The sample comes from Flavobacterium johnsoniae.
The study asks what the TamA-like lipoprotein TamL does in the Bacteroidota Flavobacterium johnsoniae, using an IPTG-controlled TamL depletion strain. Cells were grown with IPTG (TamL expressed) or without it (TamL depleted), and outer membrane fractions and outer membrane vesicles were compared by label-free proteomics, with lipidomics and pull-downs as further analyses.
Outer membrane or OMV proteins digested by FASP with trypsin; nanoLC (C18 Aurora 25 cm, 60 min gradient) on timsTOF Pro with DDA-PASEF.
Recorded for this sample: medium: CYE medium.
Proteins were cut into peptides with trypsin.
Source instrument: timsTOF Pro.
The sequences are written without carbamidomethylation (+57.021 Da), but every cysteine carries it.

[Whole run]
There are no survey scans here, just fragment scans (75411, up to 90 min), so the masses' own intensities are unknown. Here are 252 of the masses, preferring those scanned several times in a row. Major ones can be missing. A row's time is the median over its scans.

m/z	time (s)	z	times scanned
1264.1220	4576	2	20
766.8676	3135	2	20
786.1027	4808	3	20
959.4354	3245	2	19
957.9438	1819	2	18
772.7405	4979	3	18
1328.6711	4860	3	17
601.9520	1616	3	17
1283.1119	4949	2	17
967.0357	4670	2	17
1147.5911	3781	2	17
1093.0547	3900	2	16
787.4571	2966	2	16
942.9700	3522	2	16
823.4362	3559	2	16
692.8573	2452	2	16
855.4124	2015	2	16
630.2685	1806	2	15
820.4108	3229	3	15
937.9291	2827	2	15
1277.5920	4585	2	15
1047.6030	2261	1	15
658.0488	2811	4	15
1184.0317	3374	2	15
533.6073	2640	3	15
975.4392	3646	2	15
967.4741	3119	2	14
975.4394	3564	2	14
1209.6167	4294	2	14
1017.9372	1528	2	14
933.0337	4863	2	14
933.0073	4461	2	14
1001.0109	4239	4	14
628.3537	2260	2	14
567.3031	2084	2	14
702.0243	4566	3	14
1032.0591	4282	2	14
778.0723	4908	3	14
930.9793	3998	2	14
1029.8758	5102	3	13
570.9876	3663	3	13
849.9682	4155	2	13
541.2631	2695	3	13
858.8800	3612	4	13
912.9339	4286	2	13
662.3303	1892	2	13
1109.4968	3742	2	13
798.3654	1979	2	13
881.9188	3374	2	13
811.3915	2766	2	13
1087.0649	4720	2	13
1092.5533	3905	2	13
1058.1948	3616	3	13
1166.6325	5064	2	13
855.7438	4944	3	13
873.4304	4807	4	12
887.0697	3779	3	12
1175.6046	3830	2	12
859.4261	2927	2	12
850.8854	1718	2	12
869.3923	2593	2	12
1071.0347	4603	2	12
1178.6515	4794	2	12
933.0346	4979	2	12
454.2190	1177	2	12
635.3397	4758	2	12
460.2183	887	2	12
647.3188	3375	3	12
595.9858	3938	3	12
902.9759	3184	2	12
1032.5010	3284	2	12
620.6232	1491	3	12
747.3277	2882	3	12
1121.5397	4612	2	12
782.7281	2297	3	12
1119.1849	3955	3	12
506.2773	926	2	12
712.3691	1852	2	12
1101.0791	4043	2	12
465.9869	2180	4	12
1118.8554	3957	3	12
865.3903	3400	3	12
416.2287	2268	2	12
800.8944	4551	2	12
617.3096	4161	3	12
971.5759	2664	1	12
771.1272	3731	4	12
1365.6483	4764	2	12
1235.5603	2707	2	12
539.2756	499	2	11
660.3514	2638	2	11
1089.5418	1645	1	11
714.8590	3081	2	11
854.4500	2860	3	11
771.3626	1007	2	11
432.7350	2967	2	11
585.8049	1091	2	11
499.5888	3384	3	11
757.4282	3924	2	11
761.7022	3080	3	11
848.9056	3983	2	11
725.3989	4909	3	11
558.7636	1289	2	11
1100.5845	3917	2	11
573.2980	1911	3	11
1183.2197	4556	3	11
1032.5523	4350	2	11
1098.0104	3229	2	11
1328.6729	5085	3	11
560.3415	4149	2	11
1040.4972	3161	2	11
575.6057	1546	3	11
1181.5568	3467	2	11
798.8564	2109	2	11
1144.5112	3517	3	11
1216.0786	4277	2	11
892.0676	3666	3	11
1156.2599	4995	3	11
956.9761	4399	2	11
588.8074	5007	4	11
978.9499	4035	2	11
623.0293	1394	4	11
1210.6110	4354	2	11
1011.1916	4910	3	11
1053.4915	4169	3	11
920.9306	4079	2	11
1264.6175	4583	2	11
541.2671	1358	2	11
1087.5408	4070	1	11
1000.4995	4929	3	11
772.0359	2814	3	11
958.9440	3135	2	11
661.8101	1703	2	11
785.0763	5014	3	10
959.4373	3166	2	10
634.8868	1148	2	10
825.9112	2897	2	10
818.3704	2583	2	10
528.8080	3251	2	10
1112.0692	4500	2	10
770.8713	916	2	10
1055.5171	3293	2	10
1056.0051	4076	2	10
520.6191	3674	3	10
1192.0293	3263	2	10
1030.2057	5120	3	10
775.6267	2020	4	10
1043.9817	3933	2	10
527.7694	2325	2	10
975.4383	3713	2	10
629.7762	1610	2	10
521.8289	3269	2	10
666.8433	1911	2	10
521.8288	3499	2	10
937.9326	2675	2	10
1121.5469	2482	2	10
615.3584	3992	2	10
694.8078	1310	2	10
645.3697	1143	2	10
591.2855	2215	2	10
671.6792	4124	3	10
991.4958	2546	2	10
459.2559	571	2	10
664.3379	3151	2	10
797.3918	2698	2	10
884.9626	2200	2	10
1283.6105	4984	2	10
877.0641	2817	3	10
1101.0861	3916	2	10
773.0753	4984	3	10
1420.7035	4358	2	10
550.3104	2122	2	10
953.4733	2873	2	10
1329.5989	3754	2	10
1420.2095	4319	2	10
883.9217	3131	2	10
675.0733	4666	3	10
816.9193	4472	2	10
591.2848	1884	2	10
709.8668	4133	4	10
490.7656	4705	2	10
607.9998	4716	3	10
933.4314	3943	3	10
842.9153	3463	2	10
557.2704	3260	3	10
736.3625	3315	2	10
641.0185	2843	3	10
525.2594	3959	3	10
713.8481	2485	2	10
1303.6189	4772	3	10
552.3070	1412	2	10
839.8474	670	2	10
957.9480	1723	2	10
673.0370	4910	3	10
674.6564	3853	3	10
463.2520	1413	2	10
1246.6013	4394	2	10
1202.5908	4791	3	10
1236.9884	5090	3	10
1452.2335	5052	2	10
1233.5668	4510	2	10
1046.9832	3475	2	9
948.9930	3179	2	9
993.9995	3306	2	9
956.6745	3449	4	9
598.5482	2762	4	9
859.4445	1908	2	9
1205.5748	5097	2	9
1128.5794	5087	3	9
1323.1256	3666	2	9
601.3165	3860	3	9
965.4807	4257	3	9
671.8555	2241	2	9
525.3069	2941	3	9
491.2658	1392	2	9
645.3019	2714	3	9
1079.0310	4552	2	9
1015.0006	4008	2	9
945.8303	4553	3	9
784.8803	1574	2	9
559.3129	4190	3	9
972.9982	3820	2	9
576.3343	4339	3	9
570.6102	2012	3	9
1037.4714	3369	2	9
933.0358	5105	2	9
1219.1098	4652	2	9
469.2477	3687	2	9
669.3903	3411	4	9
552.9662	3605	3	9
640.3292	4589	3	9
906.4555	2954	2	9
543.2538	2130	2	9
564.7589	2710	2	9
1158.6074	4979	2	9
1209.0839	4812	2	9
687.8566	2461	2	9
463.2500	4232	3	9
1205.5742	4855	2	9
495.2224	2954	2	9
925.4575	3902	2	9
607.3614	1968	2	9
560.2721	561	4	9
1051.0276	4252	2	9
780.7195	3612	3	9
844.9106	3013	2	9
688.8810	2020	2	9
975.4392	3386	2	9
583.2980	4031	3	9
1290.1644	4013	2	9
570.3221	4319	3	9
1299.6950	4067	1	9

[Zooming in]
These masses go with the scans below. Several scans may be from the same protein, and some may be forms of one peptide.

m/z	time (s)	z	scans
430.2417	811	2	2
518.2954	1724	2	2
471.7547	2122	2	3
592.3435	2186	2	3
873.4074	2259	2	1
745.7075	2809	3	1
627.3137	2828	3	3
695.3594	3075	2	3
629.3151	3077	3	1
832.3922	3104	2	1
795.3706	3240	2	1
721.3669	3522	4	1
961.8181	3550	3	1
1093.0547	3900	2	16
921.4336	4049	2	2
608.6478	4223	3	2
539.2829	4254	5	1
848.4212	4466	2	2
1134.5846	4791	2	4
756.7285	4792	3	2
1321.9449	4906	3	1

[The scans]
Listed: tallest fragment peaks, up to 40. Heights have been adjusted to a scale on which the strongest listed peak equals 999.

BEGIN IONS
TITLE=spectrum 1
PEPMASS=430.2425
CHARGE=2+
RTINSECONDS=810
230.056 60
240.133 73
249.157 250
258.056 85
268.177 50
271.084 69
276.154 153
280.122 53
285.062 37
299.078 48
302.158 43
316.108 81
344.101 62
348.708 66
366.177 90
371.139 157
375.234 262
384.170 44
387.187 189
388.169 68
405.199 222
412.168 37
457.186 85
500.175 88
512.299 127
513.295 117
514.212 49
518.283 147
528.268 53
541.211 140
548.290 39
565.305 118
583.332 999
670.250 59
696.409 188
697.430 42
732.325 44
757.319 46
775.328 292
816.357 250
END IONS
Matches:
1. YIAHLSR (confidence 98%)
Source protein: SusC-like TonB-dependent receptor (Fjoh_1314, A5FKB8)
Matched peaks: y3 375.234; y4 512.299; y5 583.332; y6 696.409; y6(2+) 348.708; a2 249.157

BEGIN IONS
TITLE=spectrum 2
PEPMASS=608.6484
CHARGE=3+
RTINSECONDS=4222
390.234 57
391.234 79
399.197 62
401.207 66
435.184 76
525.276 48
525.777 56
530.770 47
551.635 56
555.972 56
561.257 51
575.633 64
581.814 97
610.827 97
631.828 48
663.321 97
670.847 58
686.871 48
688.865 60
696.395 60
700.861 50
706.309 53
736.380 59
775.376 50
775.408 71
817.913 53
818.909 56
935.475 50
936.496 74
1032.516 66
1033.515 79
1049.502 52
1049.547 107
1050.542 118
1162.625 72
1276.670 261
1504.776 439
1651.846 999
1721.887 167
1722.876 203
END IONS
Matches:
1. TAFDINLNGNNLFDKK (confidence 99%)
Source protein: SusC-like TonB-dependent receptor (Fjoh_1314, A5FKB8)
Matched peaks: y3 390.234; y9 1049.547; y9(2+) 525.276; y10 1162.625; y10(2+) 581.814; y11 1276.670; y13 1504.776; y14 1651.846; y15 1722.876; b4 435.184; b7 775.408; y9-NH3 1032.516; y12-NH3(2+) 686.871; y14-NH3(2+) 817.913; internal NLNG 399.197; y9(2+)+i 525.777; y9-NH3+i 1033.515; y9+i 1050.542

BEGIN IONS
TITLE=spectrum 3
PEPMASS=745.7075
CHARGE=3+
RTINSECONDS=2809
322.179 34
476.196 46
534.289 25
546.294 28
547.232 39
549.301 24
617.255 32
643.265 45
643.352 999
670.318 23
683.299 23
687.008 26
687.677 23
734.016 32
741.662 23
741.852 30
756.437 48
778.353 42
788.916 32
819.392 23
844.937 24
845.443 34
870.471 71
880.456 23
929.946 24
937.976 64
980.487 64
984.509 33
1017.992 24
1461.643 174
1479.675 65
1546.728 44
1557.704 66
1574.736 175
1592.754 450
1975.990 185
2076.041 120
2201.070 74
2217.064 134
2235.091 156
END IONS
Matches:
1. GTTTDANGKYELNNLPNGSLR (confidence 99%)
Source protein: SusC-like TonB-dependent receptor (Fjoh_1314, A5FKB8)
Matched peaks: y5 546.294; y6 643.352; y6(2+) 322.179; y7 756.437; y8 870.471; y9 984.509; y10(2+) 549.301; y15(2+) 844.937; y16(2+) 880.456; y17(2+) 937.976; y18 1975.990; b5 476.196; b6 547.232; b14 1479.675; b15 1592.754; b7-H2O 643.265; b14-H2O 1461.643; b15-H2O 1574.736; p 2235.091; internal KYEL 534.289; y15(2+)+i 845.443

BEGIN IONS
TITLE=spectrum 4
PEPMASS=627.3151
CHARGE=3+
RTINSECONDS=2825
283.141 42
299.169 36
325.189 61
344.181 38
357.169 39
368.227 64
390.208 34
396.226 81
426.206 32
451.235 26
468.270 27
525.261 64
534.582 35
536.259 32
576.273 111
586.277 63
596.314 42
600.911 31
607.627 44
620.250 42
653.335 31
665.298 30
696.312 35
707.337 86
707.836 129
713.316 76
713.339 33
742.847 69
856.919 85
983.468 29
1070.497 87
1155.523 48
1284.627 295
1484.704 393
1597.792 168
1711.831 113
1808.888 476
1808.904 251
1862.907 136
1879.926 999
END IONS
Matches:
1. APNLAELTSNGVHEGTNR (confidence 99%)
Source protein: SusC-like TonB-dependent receptor (Fjoh_1314, A5FKB8)
Matched peaks: y3 390.208; y5 576.273; y6 713.339; y6(2+) 357.169; y9 983.468; y10 1070.497; y11(2+) 586.277; y12 1284.627; y13(2+) 707.337; y14 1484.704; y14(2+) 742.847; y15 1597.792; y16 1711.831; y17 1808.888; b3 283.141; b4 396.226; b6 596.314; y6-NH3 696.312; y8-H2O(2+) 426.206; a4 368.227; p 1879.926; internal NLA 299.169; internal PNL 325.189; internal ELT 344.181; y13(2+)+i 707.836

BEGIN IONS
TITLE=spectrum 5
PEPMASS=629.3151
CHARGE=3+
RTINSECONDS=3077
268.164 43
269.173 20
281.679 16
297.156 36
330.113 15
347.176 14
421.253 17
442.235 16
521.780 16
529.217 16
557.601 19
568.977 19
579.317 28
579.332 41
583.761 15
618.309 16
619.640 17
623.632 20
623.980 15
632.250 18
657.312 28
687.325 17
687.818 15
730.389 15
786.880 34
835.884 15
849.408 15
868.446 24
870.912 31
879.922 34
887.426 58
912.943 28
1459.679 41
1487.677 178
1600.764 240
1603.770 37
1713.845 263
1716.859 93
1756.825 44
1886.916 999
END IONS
Matches:
1. ATIINDSEGKDYGTVFR (confidence 90%)
Source protein: Hypothetical lipoprotein (Fjoh_0971, A5FLB3)
Matched peaks: y3 421.253; y5 579.332; y9(2+) 521.780; y12(2+) 687.325; y13 1487.677; y14 1600.764; y15 1713.845; b3-H2O 268.164; p-NH3(3+) 623.632

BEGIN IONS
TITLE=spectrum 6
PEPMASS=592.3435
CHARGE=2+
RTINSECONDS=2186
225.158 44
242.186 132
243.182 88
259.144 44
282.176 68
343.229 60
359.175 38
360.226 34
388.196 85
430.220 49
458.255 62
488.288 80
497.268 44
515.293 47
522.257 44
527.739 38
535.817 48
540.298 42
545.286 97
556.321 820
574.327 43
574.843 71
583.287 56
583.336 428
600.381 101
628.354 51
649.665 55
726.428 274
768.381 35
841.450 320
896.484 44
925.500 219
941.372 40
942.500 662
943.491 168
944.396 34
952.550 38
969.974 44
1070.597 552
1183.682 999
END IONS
Matches:
1. LKTDGIPNIGR (confidence 99%)
Source protein: SusC-like TonB-dependent receptor (Fjoh_1314, A5FKB8)
Matched peaks: y5 556.321; y7 726.428; y8 841.450; y9 942.500; y10 1070.597; b2 242.186; b3 343.229; b4 458.255; b5 515.293; b6 628.354; b9 952.550; b2-NH3 225.158; b5-H2O 497.268; p-H2O(2+) 583.336; p 1183.682

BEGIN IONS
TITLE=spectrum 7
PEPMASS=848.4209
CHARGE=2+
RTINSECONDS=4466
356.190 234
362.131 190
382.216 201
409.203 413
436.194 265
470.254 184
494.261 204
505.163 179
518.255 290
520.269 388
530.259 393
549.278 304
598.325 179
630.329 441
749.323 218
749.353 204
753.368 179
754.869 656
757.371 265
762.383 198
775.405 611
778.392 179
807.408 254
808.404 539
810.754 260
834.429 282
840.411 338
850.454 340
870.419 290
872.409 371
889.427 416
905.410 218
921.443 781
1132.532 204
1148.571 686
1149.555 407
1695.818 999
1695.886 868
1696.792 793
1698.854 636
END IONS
Against scan 2, the neutral mass is about 128.10 Da lighter. Shared peaks include scan 2's b7. Shifted by that mass: scan 2's y9 to 921.443 (y8 here), y11 to 1148.571 (y10 here).
Matches:
1. TAFDINLNGNNLFDK (confidence 90%)
Source protein: SusC-like TonB-dependent receptor (Fjoh_1314, A5FKB8)
Matched peaks: y3 409.203; y7 807.408; y8 921.443; y10 1148.571; y13(2+) 762.383; b7 775.405; b8 889.427; y13-H2O(2+) 753.368; b5-H2O 530.259; b8-NH3 872.409

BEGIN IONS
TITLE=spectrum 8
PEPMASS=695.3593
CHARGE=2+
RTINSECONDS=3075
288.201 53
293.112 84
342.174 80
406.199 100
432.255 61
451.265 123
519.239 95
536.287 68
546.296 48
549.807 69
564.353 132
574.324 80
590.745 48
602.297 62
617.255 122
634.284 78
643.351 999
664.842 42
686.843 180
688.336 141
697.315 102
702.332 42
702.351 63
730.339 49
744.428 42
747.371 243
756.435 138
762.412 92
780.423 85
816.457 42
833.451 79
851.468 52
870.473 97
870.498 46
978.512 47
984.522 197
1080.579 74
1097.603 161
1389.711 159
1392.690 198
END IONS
Against scan 3, the neutral mass is about 845.40 Da lighter. The peaks in common include scan 3's y5, y6, y7, y8 and y9. Shifted by that mass: that scan's b14 to 634.284 (b5 here), b15 to 747.371 (b6 here).
Matches:
1. YELNNLPNGSLR (confidence 99%)
Source protein: SusC-like TonB-dependent receptor (Fjoh_1314, A5FKB8)
Matched peaks: y2 288.201; y4 432.255; y5 546.296; y6 643.351; y7 756.435; y8 870.473; y9 984.522; y10 1097.603; b2 293.112; b3 406.199; b5 634.284; b6 747.371; y10-NH3 1080.579; b5-NH3 617.255; b6-NH3 730.339; p-NH3(2+) 686.843; p 1389.711; internal LNN 342.174

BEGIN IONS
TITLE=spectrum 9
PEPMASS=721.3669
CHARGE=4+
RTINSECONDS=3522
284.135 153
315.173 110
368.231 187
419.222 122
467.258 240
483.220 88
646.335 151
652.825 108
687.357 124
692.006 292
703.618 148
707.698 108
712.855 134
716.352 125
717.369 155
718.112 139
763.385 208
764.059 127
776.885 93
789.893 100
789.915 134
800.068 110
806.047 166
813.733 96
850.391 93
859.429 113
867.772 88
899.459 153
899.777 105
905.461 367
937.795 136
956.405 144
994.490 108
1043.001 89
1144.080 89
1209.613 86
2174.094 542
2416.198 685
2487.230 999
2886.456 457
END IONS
Matches:
1. APNLAELTSNGVHEGTNRYEIGNANLK (confidence 90%)
Source protein: SusC-like TonB-dependent receptor (Fjoh_1314, A5FKB8)
Matched peaks: y11(2+) 646.335; y14(2+) 789.893; y20 2174.094; y21(2+) 1144.080; y22 2416.198; y23 2487.230; y25(3+) 905.461; y26(3+) 937.795; b5 467.258; b13(2+) 652.825; y16-NH3(2+) 899.459; b10-NH3 994.490

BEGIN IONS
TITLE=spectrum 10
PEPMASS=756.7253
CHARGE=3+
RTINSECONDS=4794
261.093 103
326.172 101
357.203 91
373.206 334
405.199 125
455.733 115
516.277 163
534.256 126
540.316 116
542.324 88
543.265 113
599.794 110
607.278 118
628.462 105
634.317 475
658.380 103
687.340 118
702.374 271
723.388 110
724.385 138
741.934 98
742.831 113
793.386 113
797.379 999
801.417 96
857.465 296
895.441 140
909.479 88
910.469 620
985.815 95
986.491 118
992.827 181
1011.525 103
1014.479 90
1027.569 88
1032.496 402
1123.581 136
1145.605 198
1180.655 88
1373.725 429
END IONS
Matches:
1. GPASLLYGSDALGGVLYFNPEK (confidence 90%)
Source protein: SusC-like TonB-dependent receptor (Fjoh_1314, A5FKB8)
Matched peaks: y3 373.206; y5 634.317; y6 797.379; y7 910.469; y7(2+) 455.733; y10 1123.581; b7 702.374; b11 1032.496; b12 1145.605; b11-H2O 1014.479

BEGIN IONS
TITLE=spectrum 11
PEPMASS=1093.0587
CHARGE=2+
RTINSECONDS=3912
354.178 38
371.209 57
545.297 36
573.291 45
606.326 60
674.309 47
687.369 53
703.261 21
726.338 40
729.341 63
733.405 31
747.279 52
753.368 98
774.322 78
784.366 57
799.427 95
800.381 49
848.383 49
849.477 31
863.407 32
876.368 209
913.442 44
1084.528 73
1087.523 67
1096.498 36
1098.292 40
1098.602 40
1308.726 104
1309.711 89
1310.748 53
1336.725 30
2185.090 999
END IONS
Matches: unidentified

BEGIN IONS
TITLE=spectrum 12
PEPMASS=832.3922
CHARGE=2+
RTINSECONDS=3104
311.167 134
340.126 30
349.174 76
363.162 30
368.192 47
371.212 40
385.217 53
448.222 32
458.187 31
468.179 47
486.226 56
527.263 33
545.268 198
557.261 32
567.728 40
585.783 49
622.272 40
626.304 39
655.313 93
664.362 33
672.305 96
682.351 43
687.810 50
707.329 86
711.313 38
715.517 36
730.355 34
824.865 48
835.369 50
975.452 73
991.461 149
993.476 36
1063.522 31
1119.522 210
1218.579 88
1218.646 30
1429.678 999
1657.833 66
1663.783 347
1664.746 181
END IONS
Matches:
1. FSPNVGAGVYWHSDK (confidence 99%)
Source protein: Type IX secretion system membrane protein PorP/SprF (Fjoh_3951, A5FCV6)
Matched peaks: y3 349.174; y4 486.226; y5 672.305; y6 835.369; y8 991.461; y10 1119.522; y11 1218.579; y13 1429.678; b5 545.268; b8 730.355; b5-H2O 527.263; b7-H2O 655.313; b10-NH3 975.452; p 1663.783; internal PNV 311.167; internal HSD 340.126; internal PNVG 368.192

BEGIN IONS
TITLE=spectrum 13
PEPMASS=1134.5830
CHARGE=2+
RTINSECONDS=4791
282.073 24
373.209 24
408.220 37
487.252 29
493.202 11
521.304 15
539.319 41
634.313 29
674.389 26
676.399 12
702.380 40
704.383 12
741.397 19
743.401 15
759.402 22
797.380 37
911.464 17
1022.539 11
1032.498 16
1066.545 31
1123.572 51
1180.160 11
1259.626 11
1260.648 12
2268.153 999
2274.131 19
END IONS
The same neutral mass as scan 10, in a different charge state and at about the same time. The peaks in common include scan 10's b7, b11, y3, y5, y6 and y10.
Matches:
1. GPASLLYGSDALGGVLYFNPEK (confidence 99%)
Source protein: SusC-like TonB-dependent receptor (Fjoh_1314, A5FKB8)
Matched peaks: y3 373.209; y4 487.252; y5 634.313; y6 797.380; y9 1066.545; y10 1123.572; b6 539.319; b7 702.380; b8 759.402; b11 1032.498; b14 1259.626; b5-H2O 408.220; b6-H2O 521.304; b8-H2O 741.397; a7 674.389; p 2268.153

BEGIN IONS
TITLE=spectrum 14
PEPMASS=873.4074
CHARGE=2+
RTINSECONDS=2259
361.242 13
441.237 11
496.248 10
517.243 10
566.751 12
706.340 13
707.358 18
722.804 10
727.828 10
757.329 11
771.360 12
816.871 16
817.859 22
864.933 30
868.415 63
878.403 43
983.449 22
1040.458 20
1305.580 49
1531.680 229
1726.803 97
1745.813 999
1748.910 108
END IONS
Matches:
1. LTPEHQGDPQFSDFK (confidence 99%)
Source protein: Type IX secretion system membrane protein PorP/SprF (Fjoh_3951, A5FCV6)
Matched peaks: y4 496.248; y6 771.360; y7 868.415; y8 983.449; y9 1040.458; y11 1305.580; y13 1531.680; y14(2+) 816.871; b4 441.237; b6 706.340; b8 878.403; y13-H2O(2+) 757.329; p 1745.813

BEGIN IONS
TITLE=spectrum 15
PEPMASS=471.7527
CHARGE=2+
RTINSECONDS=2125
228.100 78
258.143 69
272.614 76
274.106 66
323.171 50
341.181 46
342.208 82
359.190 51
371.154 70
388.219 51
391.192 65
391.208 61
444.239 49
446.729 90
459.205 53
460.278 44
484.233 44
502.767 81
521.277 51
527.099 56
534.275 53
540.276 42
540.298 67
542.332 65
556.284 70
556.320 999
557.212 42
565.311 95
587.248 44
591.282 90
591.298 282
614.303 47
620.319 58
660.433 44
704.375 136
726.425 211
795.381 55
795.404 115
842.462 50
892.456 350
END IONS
Compared with scan 6, this peptide measures about 241.18 Da lighter. Shared peaks include scan 6's y5 and y7. Moved by the same mass: scan 6's b5 to 274.106 (b3 here).
Matches:
1. TDGIPNIGR (confidence 98%)
Source protein: SusC-like TonB-dependent receptor (Fjoh_1314, A5FKB8)
Matched peaks: y5 556.320; y7 726.425; b3 274.106; b5 484.233

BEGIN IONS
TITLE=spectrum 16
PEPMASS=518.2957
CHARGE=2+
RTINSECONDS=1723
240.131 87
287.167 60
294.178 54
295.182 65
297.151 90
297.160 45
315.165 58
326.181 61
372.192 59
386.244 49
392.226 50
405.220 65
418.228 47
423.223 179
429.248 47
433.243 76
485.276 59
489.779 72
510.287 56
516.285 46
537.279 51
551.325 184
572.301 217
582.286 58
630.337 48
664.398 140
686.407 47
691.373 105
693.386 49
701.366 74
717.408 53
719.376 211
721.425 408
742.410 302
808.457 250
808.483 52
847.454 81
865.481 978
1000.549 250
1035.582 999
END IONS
Matches:
1. GLGSGIKEFK (confidence 99%)
Source protein: Sec-independent protein translocase protein TatA (tatA, A5FL65)
Matched peaks: y2 294.178; y3 423.223; y4 551.325; y5 664.398; y6 721.425; y7 808.457; y8 865.481; y8(2+) 433.243; y9(2+) 489.779; b4 315.165; b5 372.192; b6 485.276; b8 742.410; y3-H2O 405.220; y8-H2O 847.454; b4-H2O 297.160; p 1035.582

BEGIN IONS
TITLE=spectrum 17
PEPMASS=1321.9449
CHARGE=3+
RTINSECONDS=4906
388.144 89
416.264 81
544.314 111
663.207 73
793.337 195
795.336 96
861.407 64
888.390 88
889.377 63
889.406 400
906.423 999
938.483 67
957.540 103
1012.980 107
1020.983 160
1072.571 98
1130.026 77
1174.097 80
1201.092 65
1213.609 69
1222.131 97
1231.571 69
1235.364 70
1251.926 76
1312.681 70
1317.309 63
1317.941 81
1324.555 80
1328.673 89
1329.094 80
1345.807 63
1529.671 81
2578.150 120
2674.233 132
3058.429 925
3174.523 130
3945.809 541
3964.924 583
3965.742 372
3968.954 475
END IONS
Matches:
1. NSGEEYLIPDATTNDFGVFGTANYEWDNSVIQAGLR (confidence 90%)
Source protein: SusC-like TonB-dependent receptor (Fjoh_1314, A5FKB8)
Matched peaks: y4 416.264; y5 544.314; y9 957.540; y10 1072.571; y18(2+) 1020.983; y24 2674.233; y28 3058.429; b4 388.144; b7 793.337; b8 906.423; y24-NH3(2+) 1329.094; b8-NH3 889.406

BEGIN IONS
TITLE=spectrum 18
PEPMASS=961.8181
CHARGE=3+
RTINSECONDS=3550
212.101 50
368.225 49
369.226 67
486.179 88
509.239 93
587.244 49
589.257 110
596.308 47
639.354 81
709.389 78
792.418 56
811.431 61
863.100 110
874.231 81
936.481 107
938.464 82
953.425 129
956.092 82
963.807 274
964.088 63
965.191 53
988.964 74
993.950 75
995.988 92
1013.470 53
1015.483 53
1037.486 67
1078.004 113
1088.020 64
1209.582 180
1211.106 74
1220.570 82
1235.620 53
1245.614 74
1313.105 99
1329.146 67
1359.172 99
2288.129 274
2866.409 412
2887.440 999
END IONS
Against scan 4, the neutral mass is about 1003.51 Da heavier. Recurring here: scan 4's b6. Moved by the same mass, divided by the ion's charge: scan 4's y11(2+) to 1088.020 (y20(2+) here), y12 to 2288.129 (y21 here).
Matches:
1. APNLAELTSN(deam)GVHEGTNRYEIGNANLK (confidence 55%)
2. anything else (confidence 45%)
Source protein: SusC-like TonB-dependent receptor (Fjoh_1314, A5FKB8), if the peptide is right
Matched peaks: y17(2+) 936.481; y19(2+) 1037.486; y20(2+) 1088.020; y21 2288.129; b6 596.308; b7 709.389; b19(2+) 1013.470; b20(2+) 1078.004; y23-H2O(2+) 1235.620; b8-H2O 792.418

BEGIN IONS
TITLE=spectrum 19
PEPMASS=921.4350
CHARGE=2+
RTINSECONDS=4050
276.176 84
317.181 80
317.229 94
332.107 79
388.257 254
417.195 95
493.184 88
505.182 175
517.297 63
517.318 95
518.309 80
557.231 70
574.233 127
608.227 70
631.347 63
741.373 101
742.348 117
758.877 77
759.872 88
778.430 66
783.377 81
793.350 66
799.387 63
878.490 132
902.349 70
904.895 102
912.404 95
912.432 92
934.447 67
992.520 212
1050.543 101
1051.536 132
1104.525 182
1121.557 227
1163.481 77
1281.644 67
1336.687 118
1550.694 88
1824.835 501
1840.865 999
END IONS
Matches:
1. FETDDLENTFNQIQK (confidence 99%)
Source protein: Hypothetical lipoprotein (Fjoh_0971, A5FLB3)
Matched peaks: y3 388.257; y7 878.490; y8 992.520; y9 1121.557; y13(2+) 783.377; b4 493.184; b5 608.227; y9-NH3 1104.525; b13-NH3 1550.694; p-H2O(2+) 912.432; internal TDD 332.107

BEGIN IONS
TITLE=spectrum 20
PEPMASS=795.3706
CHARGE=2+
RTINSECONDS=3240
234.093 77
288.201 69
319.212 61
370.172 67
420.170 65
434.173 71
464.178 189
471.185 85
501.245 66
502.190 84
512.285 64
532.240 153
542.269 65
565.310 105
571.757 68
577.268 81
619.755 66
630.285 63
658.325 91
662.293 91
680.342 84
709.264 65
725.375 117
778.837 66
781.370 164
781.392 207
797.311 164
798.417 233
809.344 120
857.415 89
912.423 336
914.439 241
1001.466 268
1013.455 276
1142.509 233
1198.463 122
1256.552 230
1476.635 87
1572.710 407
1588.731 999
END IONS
Matches: not identified

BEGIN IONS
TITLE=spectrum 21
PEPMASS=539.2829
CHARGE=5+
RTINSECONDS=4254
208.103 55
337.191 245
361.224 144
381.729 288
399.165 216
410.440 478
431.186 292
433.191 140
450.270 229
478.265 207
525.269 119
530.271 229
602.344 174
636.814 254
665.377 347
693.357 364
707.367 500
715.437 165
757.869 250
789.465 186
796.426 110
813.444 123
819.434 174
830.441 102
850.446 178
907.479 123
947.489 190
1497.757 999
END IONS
Matches: no peptide assigned

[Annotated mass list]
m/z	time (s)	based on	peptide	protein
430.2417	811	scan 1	YIAHLSR	SusC-like TonB-dependent receptor (A5FKB8)
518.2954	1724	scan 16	GLGSGIKEFK	tatA
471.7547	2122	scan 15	TDGIPNIGR	SusC-like TonB-dependent receptor (A5FKB8)
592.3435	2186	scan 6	LKTDGIPNIGR	SusC-like TonB-dependent receptor (A5FKB8)
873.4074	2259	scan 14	LTPEHQGDPQFSDFK	Type IX secretion system membrane protein PorP/SprF (A5FCV6)
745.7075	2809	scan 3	GTTTDANGKYELNNLPNGSLR	SusC-like TonB-dependent receptor (A5FKB8)
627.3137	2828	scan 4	APNLAELTSNGVHEGTNR	SusC-like TonB-dependent receptor (A5FKB8)
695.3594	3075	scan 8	YELNNLPNGSLR	SusC-like TonB-dependent receptor (A5FKB8)
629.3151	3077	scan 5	ATIINDSEGKDYGTVFR	Hypothetical lipoprotein (A5FLB3)
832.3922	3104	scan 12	FSPNVGAGVYWHSDK	Type IX secretion system membrane protein PorP/SprF (A5FCV6)
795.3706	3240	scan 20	not assigned	-
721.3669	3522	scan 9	APNLAELTSNGVHEGTNRYEIGNANLK	SusC-like TonB-dependent receptor (A5FKB8)
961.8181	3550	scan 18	APNLAELTSN(deam)GVHEGTNRYEIGNANLK (uncertain)	SusC-like TonB-dependent receptor (A5FKB8), if the peptide is right
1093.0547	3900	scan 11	not assigned	-
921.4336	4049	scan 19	FETDDLENTFNQIQK	Hypothetical lipoprotein (A5FLB3)
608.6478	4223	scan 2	TAFDINLNGNNLFDKK	SusC-like TonB-dependent receptor (A5FKB8)
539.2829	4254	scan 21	not assigned	-
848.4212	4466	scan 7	TAFDINLNGNNLFDK	SusC-like TonB-dependent receptor (A5FKB8)
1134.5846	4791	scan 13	GPASLLYGSDALGGVLYFNPEK	SusC-like TonB-dependent receptor (A5FKB8)
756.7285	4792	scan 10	GPASLLYGSDALGGVLYFNPEK	SusC-like TonB-dependent receptor (A5FKB8)
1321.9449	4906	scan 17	NSGEEYLIPDATTNDFGVFGTANYEWDNSVIQAGLR	SusC-like TonB-dependent receptor (A5FKB8)

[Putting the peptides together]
- Scans 1, 2, 3, 4, 6, 7, 8, 9, 10, 13, 15 and 17: 11 peptides of SusC-like TonB-dependent receptor (Fjoh_1314, A5FKB8). These scans cover residues 47-67, 205-226, 416-451, 507-533 and 692-725 of its 735 residues. Scan 18 may belong here too.
- Scans 5 and 19: 2 peptides of Hypothetical lipoprotein (Fjoh_0971, A5FLB3). These scans cover residues 75-89 and 96-112 of its 282 residues.
- Scans 12 and 14: 2 peptides of Type IX secretion system membrane protein PorP/SprF (Fjoh_3951, A5FCV6). These scans cover residues 130-144 and 147-161 of its 303 residues.